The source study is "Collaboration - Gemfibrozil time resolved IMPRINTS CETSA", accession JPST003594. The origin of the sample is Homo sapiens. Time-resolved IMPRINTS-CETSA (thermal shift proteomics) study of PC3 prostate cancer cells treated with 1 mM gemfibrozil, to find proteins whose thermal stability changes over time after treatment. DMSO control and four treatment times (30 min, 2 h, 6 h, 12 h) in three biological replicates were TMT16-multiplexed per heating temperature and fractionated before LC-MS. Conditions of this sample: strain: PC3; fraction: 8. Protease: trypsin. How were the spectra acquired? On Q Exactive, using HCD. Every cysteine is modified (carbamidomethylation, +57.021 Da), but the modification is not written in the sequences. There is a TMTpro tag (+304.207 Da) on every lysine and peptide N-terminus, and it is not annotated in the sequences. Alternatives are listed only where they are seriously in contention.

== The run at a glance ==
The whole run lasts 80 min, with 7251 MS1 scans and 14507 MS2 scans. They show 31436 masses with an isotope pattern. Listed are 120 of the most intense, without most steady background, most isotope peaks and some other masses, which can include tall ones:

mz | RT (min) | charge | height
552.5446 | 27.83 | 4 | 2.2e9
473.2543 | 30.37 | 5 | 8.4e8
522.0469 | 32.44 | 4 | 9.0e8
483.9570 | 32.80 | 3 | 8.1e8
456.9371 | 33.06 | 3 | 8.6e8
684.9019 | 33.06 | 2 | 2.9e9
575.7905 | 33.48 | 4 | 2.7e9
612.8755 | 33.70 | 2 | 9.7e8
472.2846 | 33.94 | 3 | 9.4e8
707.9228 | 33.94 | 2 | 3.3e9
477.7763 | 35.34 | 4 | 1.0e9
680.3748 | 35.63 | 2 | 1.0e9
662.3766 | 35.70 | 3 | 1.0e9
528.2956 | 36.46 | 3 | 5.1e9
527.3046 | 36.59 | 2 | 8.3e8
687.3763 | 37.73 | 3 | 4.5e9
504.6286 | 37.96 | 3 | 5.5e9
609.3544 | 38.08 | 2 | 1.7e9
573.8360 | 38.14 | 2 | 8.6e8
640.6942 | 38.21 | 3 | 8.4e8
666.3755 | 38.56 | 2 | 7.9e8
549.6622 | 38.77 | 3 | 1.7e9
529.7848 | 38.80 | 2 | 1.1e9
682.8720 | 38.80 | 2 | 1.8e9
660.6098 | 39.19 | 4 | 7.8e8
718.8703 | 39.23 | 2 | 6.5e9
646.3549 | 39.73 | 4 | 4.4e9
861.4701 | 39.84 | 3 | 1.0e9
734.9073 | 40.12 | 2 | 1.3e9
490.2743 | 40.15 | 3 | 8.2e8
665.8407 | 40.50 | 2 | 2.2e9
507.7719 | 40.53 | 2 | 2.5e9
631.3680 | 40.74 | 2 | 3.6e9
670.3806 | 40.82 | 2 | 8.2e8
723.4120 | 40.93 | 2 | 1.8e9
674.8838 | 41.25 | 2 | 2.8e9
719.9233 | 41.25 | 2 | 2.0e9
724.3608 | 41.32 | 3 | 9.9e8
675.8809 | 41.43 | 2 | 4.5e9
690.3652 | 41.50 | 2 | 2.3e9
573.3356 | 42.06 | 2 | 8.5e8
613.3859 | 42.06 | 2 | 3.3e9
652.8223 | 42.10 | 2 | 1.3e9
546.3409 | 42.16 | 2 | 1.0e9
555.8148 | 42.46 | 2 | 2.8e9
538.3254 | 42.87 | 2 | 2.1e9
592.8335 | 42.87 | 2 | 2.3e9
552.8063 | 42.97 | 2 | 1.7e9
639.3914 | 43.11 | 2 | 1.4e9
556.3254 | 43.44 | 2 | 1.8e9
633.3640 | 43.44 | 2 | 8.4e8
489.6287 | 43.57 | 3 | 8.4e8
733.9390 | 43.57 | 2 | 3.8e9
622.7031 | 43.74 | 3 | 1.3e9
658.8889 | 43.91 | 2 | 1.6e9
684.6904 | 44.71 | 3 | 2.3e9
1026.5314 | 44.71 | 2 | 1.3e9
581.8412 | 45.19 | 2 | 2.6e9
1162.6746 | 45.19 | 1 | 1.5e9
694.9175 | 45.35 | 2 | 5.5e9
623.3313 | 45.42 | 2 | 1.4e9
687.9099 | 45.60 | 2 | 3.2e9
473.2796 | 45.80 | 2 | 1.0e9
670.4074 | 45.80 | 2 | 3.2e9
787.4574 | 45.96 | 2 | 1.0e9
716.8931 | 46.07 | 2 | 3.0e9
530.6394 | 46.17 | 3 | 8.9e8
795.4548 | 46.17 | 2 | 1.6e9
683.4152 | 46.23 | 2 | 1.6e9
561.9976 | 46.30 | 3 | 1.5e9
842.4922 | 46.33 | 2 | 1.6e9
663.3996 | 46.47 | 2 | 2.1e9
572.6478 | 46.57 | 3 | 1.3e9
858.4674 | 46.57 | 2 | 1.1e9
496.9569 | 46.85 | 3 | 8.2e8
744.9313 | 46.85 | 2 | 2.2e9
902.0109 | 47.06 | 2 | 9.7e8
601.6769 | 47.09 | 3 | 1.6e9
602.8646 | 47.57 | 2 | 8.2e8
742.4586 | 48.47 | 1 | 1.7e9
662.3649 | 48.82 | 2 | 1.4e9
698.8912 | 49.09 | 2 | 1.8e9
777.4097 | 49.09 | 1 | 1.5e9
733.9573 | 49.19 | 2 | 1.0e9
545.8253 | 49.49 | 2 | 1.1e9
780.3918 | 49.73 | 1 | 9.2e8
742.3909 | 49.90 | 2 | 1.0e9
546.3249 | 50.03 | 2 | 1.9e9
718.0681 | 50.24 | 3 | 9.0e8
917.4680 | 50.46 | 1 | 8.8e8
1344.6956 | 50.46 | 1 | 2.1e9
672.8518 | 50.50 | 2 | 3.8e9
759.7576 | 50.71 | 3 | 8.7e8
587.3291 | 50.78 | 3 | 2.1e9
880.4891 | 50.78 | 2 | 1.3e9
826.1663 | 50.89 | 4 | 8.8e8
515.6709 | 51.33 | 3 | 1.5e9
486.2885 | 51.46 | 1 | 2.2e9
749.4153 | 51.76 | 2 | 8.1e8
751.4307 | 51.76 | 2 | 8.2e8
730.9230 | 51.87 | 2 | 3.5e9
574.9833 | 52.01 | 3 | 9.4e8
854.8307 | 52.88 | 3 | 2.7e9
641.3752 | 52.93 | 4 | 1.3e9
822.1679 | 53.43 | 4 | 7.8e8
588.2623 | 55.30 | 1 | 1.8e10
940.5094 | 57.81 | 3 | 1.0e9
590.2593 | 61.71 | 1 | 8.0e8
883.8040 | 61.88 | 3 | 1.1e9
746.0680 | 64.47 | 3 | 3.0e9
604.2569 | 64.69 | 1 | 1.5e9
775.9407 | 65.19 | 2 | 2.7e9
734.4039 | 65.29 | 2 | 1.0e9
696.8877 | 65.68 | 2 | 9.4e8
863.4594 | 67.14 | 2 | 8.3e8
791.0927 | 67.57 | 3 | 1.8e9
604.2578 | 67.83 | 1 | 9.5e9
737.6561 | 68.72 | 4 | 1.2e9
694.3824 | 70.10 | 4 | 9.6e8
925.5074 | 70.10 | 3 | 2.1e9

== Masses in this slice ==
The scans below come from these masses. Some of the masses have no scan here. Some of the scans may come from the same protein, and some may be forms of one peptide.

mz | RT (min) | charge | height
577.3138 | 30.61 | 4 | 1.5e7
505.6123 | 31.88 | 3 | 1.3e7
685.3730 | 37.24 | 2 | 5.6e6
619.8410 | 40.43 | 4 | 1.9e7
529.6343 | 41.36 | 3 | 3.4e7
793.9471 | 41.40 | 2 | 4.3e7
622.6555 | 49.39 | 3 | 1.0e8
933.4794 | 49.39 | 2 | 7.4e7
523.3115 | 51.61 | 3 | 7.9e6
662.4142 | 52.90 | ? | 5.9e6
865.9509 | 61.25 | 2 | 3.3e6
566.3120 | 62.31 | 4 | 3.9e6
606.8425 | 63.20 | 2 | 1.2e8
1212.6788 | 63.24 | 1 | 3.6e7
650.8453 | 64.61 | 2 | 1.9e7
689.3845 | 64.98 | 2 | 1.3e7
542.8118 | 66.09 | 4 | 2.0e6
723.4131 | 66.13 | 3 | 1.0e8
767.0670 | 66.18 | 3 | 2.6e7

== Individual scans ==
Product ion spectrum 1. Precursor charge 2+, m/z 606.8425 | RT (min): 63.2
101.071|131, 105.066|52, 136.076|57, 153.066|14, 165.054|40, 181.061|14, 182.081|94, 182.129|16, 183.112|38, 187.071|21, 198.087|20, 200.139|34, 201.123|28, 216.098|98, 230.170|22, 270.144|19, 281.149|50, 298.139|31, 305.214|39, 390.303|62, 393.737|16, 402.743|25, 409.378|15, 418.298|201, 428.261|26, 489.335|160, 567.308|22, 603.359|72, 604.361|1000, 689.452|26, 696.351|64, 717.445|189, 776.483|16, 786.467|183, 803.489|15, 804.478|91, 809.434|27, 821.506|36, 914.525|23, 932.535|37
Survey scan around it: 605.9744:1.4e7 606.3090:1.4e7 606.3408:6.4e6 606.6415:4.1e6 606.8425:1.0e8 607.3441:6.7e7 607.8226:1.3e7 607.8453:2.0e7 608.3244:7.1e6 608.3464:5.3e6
Top candidate: IADISQVY
Confidence in the match: 99%
Matched peaks:
101.071 imm(Q)
136.076 imm(Y)
182.081 y1
183.112 internal IS-H2O
187.071 internal AD
198.087 internal SQ-H2O
201.123 internal IS
216.098 internal SQ
281.149 y2
305.214 whole tag
390.303 a1
418.298 b1
489.335 b2
604.361 b3
689.452 a4
717.445 b4
776.483 a5
786.467 b5-H2O
804.478 b5
914.525 b6-H2O
932.535 b6

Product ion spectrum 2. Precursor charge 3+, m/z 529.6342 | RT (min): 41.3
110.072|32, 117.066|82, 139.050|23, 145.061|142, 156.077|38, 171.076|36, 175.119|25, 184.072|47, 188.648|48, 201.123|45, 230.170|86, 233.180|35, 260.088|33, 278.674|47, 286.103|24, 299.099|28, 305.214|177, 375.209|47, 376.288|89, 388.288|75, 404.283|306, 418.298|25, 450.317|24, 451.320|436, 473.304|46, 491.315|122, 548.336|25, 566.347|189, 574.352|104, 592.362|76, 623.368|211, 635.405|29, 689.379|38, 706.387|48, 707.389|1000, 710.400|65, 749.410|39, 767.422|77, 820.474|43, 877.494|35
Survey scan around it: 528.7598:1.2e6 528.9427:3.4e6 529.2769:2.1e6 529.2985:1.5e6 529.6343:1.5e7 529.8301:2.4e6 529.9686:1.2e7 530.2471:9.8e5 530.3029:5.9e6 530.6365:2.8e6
Top candidate: VSTDLGSGDK
Confidence in the match: 99%
Matched peaks:
117.066 internal GS-CO
145.061 internal GS
260.088 internal SGD
305.214 whole tag
375.209 y5-H2O^2
376.288 a1
404.283 b1
451.320 y1
473.304 b2-H2O
491.315 b2
548.336 y2-H2O
566.347 y2
574.352 b3-H2O
592.362 b3
623.368 y3
689.379 b4-H2O
707.389 b4
710.400 y4
749.410 y5-H2O
767.422 y5
820.474 b5
877.494 b6

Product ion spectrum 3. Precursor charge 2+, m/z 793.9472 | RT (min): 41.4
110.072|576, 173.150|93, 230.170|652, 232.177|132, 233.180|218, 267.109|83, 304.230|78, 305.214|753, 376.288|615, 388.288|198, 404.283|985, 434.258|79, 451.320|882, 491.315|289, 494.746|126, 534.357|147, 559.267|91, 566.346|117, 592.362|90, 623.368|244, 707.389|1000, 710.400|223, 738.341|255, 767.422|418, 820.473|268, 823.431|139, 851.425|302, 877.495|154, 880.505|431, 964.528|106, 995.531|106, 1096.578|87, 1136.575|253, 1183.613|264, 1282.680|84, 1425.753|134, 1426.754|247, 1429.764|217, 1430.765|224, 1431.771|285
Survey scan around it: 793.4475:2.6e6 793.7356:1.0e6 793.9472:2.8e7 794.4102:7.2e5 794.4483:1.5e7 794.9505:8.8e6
Same neutral mass as scan 2, in a different charge state and at about the same time. The peaks in common include scan 2's b4, b5, b6, y1, y2, y3, y4 and y5.
Top candidate: VSTDLGSGDK
Confidence in the match: 99%
Matched peaks:
305.214 whole tag
376.288 a1
404.283 b1
451.320 y1
491.315 b2
566.346 y2
592.362 b3
623.368 y3
707.389 b4
710.400 y4
767.422 y5
820.473 b5
877.495 b6
880.505 y6
964.528 b7
995.531 y7
1096.578 y8
1136.575 b9
1183.613 y9

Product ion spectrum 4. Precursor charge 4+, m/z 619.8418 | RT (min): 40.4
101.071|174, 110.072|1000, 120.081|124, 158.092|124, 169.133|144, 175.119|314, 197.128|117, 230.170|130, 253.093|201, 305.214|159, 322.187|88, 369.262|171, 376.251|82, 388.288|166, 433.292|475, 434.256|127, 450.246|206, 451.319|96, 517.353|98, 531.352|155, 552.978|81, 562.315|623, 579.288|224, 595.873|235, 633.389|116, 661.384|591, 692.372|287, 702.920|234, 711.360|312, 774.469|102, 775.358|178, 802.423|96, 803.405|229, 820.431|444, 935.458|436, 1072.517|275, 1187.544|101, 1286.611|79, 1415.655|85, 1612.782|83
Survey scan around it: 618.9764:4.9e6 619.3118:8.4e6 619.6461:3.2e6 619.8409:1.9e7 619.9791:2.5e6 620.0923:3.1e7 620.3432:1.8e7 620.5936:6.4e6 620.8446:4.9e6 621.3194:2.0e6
Top candidate: KQPVEVDHDQLEQFR
Confidence in the match: 99%
Matched peaks:
101.071 imm(Q)
110.072 imm(H)
120.081 imm(F)
158.092 y1-NH3
169.133 internal PV-CO
175.119 y1
197.128 internal PV
253.093 internal DH
305.214 whole tag
322.187 y2
369.262 b1^2
433.292 b2^2
450.246 y3
531.352 b4^2
552.978 b9^3
579.288 y4
595.873 b5^2
692.372 y5
702.920 b7^2
802.423 y6-H2O
803.405 y6-NH3
820.431 y6
935.458 y7
1072.517 y8
1187.544 y9
1286.611 y10
1415.655 y11

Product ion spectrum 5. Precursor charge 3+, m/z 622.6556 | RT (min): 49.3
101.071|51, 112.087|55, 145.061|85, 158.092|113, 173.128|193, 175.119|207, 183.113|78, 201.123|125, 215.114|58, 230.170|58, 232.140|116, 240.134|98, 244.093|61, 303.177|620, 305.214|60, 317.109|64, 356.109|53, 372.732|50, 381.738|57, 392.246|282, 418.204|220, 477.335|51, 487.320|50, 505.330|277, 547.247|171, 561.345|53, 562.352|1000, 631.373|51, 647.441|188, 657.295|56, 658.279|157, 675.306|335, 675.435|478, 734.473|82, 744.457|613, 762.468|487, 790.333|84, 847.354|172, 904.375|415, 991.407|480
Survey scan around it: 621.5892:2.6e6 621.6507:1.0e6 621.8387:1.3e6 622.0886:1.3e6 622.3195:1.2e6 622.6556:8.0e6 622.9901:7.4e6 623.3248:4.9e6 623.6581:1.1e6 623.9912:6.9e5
Top candidate: SLGLSLSGGDQEDAGR
Confidence in the match: 99%
Matched peaks:
101.071 imm(Q)
112.087 imm(R-NH3)
145.061 internal SG
158.092 y1-NH3
173.128 internal LS-CO
175.119 y1
183.113 internal LS-H2O
201.123 internal LS
215.114 y2-NH3
232.140 y2
244.093 internal DQ
303.177 y3
305.214 whole tag
317.109 internal SGGD
392.246 b1
418.204 y4
477.335 a2
487.320 b2-H2O
505.330 b2
547.247 y5
562.352 b3
647.441 a4
657.295 y6-H2O
658.279 y6-NH3
675.306 y6
675.435 b4
734.473 a5
744.457 b5-H2O
762.468 b5
790.333 y7
847.354 y8
904.375 y9
991.407 y10

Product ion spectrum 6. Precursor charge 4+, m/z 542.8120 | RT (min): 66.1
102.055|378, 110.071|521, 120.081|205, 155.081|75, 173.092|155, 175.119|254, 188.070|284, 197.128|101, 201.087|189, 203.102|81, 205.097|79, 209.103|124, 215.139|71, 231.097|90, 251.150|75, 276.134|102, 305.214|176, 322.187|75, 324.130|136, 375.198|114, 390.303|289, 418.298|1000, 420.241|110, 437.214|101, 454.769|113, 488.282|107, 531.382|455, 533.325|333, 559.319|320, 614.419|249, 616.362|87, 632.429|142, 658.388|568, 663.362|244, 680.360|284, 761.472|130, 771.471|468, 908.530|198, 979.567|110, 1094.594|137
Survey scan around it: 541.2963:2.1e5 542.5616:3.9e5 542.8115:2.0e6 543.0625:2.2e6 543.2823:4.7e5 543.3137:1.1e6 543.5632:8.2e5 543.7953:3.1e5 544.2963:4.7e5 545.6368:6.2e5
Top candidate: ILTEAEIDAHLVALAER
Confidence in the match: 99%
Matched peaks:
102.055 imm(E)
110.071 imm(H)
173.092 internal EA-CO
175.119 y1
197.128 internal LT-H2O
201.087 internal EA
203.102 internal TE-CO
209.103 internal AH
215.139 internal LT
231.097 internal TE
251.150 internal HL
305.214 whole tag
322.187 internal AHL
324.130 internal DAH
375.198 y3
390.303 a1
418.298 b1
437.214 internal IDAH
454.769 y8^2
488.282 y4
531.382 b2
559.319 y5
614.419 b3-H2O
632.429 b3
658.388 y6
761.472 b4
771.471 y7
908.530 y8
979.567 y9
1094.594 y10

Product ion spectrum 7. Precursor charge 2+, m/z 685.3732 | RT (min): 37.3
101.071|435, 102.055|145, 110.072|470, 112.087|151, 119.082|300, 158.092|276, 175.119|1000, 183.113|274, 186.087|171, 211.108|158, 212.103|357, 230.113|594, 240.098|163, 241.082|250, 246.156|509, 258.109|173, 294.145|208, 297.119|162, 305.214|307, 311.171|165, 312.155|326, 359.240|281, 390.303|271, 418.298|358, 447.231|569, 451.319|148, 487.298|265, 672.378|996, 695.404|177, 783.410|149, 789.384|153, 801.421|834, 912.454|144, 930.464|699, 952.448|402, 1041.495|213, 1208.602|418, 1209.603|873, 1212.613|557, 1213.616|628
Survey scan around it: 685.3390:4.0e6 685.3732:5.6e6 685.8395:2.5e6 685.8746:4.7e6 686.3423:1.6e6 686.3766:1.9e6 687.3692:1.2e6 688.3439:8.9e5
Top candidate: IYGGVEGGGTR
Confidence in the match: 99%
Matched peaks:
102.055 imm(E)
112.087 imm(R-NH3)
158.092 y1-NH3
175.119 y1
305.214 whole tag
390.303 a1
418.298 b1
447.231 y5
695.404 b4
789.384 y9
952.448 y10

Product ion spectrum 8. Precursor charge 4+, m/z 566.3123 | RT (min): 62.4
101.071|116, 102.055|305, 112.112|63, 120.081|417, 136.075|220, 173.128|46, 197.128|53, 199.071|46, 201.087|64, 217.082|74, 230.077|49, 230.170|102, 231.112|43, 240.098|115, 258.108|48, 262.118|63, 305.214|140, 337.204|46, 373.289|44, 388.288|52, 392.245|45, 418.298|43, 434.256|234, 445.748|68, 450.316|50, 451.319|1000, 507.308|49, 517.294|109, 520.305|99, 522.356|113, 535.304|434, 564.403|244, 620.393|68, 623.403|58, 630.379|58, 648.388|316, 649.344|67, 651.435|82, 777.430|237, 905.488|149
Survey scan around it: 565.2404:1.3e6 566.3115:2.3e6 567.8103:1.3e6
Top candidate: ETLEQLSEFNDSLK with an M+1 precursor
Confidence in the match: 98%
Matched peaks:
101.071 imm(Q)
102.055 imm(E)
120.081 imm(F)
199.071 internal SE-H2O
217.082 internal SE
230.077 internal ND
240.098 internal EQ-H2O
258.108 internal EQ
262.118 internal FN
305.214 whole tag
434.256 b1
451.319 y1
507.308 a2
517.294 b2-H2O
535.304 b2
564.403 y2
620.393 a3
630.379 b3-H2O
648.388 b3
651.435 y3
777.430 b4
905.488 b5

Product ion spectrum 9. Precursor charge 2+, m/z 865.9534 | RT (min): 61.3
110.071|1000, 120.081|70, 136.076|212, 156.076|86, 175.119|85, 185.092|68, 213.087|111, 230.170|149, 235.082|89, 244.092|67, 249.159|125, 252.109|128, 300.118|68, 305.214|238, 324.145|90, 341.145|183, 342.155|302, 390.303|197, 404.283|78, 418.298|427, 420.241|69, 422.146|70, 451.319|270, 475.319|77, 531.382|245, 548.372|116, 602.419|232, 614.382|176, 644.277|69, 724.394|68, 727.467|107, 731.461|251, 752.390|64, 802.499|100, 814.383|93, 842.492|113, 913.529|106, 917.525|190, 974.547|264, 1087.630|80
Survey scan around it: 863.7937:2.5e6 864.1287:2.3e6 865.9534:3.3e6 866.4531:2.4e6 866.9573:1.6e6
Top candidate: ILAEADGLSTNHW
Confidence in the match: 99%
Matched peaks:
110.071 imm(H)
244.092 internal ADG
252.109 internal NH
305.214 whole tag
324.145 y2-H2O
342.155 y2
390.303 a1
418.298 b1
531.382 b2
602.419 b3
644.277 y5
731.461 b4
802.499 b5
814.383 y7
917.525 b6
974.547 b7
1087.630 b8

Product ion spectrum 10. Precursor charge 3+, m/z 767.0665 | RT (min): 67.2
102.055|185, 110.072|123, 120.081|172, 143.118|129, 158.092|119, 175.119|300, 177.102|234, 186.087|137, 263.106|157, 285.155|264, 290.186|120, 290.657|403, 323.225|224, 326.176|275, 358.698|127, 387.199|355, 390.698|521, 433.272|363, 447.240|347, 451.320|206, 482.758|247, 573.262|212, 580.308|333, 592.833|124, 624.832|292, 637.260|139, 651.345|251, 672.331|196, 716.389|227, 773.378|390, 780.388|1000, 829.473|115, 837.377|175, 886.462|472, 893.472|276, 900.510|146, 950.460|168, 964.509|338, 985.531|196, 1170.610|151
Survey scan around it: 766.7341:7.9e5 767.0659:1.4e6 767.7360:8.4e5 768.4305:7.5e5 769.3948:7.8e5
Top candidate: not identified

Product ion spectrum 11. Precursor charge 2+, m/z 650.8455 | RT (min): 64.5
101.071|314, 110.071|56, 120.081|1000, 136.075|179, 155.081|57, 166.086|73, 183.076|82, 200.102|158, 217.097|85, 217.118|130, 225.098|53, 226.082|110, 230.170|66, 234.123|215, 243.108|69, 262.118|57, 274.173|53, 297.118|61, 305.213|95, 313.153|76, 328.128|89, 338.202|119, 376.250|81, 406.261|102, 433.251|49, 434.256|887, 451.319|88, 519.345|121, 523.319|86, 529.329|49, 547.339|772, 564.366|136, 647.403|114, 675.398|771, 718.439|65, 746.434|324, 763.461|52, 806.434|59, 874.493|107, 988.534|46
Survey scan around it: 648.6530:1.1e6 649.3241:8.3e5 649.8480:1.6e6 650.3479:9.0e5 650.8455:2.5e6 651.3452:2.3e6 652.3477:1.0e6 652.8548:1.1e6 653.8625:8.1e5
Top candidate: EIQAQNFF
Confidence in the match: 99%
Matched peaks:
101.071 imm(Q)
120.081 imm(F)
166.086 y1
200.102 internal QA
234.123 internal NF-CO
243.108 internal QN
262.118 internal NF
305.213 whole tag
313.153 y2
406.261 a1
434.256 b1
519.345 a2
529.329 b2-H2O
547.339 b2
647.403 a3
675.398 b3
718.439 a4
746.434 b4
874.493 b5
988.534 b6

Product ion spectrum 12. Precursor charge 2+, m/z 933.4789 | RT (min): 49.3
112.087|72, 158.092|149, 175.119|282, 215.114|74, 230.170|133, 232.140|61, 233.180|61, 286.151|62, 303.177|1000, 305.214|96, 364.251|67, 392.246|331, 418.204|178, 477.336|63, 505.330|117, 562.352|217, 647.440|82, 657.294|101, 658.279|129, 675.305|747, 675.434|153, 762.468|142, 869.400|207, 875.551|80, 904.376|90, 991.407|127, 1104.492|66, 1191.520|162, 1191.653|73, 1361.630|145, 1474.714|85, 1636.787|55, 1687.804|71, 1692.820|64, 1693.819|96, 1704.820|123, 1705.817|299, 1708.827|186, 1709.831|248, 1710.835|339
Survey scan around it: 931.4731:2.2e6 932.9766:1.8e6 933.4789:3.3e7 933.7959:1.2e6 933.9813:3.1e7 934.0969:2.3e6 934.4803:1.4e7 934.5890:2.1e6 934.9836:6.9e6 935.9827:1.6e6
Same neutral mass as scan 5, at another charge and at about the same time. Recurring here: scan 5's b5, y1, y2, y3, y4, y6, y9 and y10.
Top candidate: SLGLSLSGGDQEDAGR
Confidence in the match: 99%
Matched peaks:
112.087 imm(R-NH3)
158.092 y1-NH3
175.119 y1
215.114 y2-NH3
232.140 y2
286.151 y3-NH3
303.177 y3
305.214 whole tag
364.251 a1
392.246 b1
418.204 y4
477.336 a2
505.330 b2
562.352 b3
647.440 a4
657.294 y6-H2O
658.279 y6-NH3
675.305 y6
675.434 b4
762.468 b5
875.551 b6
904.376 y9
991.407 y10
1104.492 y11
1191.520 y12
1191.653 b10
1361.630 y14
1474.714 y15

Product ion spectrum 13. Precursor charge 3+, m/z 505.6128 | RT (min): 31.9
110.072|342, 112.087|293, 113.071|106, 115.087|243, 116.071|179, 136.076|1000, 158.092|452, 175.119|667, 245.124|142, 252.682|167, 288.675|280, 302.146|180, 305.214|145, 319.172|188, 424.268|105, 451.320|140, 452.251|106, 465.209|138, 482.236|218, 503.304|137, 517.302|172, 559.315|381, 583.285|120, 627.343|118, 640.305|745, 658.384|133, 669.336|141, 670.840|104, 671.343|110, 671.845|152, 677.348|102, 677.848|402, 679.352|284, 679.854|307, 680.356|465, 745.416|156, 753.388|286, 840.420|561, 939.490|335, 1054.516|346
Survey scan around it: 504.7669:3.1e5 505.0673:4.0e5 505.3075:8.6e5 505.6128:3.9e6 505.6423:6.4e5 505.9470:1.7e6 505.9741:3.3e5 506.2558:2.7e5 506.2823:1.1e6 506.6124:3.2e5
Top candidate: RDVSLGTYGSR
Confidence in the match: 99%
Matched peaks:
112.087 imm(R-NH3)
136.076 imm(Y)
158.092 y1-NH3
175.119 y1
245.124 y2-NH3
288.675 b2^2
302.146 y3-NH3
305.214 whole tag
319.172 y3
465.209 y4-NH3
482.236 y4
517.302 b7^2
559.315 b2-NH3
583.285 y5
627.343 b9^2
640.305 y6
658.384 b3-NH3
745.416 b4-NH3
753.388 y7
840.420 y8
939.490 y9
1054.516 y10

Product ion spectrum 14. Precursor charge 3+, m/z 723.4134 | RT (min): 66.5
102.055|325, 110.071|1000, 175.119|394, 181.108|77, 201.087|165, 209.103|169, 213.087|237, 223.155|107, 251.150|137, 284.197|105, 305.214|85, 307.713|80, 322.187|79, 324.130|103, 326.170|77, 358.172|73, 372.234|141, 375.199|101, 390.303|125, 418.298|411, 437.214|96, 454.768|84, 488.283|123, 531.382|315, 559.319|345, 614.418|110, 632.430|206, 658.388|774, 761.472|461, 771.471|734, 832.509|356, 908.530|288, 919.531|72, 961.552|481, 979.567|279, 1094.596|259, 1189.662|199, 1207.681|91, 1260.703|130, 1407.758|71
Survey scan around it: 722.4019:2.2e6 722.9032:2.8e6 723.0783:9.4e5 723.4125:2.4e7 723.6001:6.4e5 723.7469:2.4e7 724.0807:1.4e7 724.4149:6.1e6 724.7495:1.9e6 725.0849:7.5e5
The same neutral mass as scan 6, in a different charge state and at about the same time. The peaks in common include that scan's y4, y5, y6, y7, y8, y8^2, y9 and y10.
Top candidate: ILTEAEIDAHLVALAER
Confidence in the match: 99%
Matched peaks:
102.055 imm(E)
110.071 imm(H)
175.119 y1
181.108 internal AH-CO
201.087 internal EA
209.103 internal AH
223.155 internal HL-CO
251.150 internal HL
284.197 internal LVA
305.214 whole tag
322.187 internal AHL
324.130 internal DAH
358.172 y3-NH3
375.199 y3
390.303 a1
418.298 b1
437.214 internal IDAH
454.768 y8^2
488.283 y4
531.382 b2
559.319 y5
614.418 b3-H2O
632.430 b3
658.388 y6
761.472 b4
771.471 y7
832.509 b5
908.530 y8
961.552 b6
979.567 y9
1094.596 y10
1189.662 b8
1207.681 y11
1260.703 b9
1407.758 y13

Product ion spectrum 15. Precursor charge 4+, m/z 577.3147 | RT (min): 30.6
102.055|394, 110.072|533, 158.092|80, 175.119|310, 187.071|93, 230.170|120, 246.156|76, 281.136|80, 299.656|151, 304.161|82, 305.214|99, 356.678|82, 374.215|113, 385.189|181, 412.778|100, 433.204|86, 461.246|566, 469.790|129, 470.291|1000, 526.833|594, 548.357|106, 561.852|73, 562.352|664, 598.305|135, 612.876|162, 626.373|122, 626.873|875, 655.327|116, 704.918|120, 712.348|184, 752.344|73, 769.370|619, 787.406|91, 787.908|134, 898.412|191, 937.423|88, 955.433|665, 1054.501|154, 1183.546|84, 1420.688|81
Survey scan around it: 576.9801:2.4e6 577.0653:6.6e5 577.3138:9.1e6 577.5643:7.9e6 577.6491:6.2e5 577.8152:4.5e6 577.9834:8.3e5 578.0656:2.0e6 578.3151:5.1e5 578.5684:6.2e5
Top candidate: SKDLAEVGEGGGHSQAR
Confidence in the match: 99%
Matched peaks:
102.055 imm(E)
110.072 imm(H)
158.092 y1-NH3
175.119 y1
187.071 internal GE
246.156 y2
299.656 y5^2
305.214 whole tag
356.678 y7^2
374.215 y3
385.189 y8^2
412.778 b2^2
461.246 y4
470.291 b3^2
526.833 b4^2
562.352 b5^2
598.305 y5
626.873 b6^2
655.327 y6
704.918 b8^2
712.348 y7
752.344 y8-NH3
769.370 y8
898.412 y9
937.423 y10-H2O
955.433 y10
1054.501 y11
1183.546 y12

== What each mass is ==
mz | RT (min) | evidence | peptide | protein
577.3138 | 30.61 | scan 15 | SKDLAEVGEGGGHSQAR | TNKS1BP1
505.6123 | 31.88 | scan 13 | RDVSLGTYGSR | TNKS1BP1
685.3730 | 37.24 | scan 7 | IYGGVEGGGTR | NAGK
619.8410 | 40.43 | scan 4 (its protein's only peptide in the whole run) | KQPVEVDHDQLEQFR | CA5B (rests on one peptide)
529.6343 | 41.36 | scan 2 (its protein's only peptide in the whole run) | VSTDLGSGDK | LZIC (rests on one peptide)
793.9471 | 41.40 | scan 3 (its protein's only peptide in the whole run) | VSTDLGSGDK | LZIC (rests on one peptide)
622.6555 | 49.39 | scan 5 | SLGLSLSGGDQEDAGR | NAGK
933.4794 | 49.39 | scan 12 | SLGLSLSGGDQEDAGR | NAGK
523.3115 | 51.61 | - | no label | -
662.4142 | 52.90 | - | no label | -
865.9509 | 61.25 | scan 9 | ILAEADGLSTNHW | NAGK
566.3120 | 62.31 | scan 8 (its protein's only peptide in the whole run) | ETLEQLSEFNDSLK with an M+1 precursor | LZIC (rests on one peptide)
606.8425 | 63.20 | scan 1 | IADISQVY | PSMA6
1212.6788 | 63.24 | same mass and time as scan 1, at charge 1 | IADISQVY | PSMA6
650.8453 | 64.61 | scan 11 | EIQAQNFF | NAGK
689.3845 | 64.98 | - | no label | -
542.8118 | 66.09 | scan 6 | ILTEAEIDAHLVALAER | PSMA6
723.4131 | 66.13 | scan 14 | ILTEAEIDAHLVALAER | PSMA6
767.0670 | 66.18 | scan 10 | no label | -

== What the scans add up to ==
- Scans 1, 6 and 14: 2 peptides of Proteasome subunit alpha type-6 (PSMA6, P60900). These scans cover residues 118-125 and 229-245 of its 246 residues.
- Scans 2, 3 and 8: 2 peptides of Protein LZIC (LZIC, Q8WZA0). These scans cover residues 48-61 and 167-176 of its 190 residues.
- Scans 5, 7, 9, 11 and 12: 4 peptides of N-acetyl-D-glucosamine kinase (NAGK, Q9UJ70). These scans cover residues 4-14, 26-38, 70-85 and 292-299 of its 344 residues.
- Scans 13 and 15: 2 peptides of 182 kDa tankyrase-1-binding protein (TNKS1BP1, Q9C0C2). These scans cover residues 933-943 and 1235-1251 of its 1729 residues.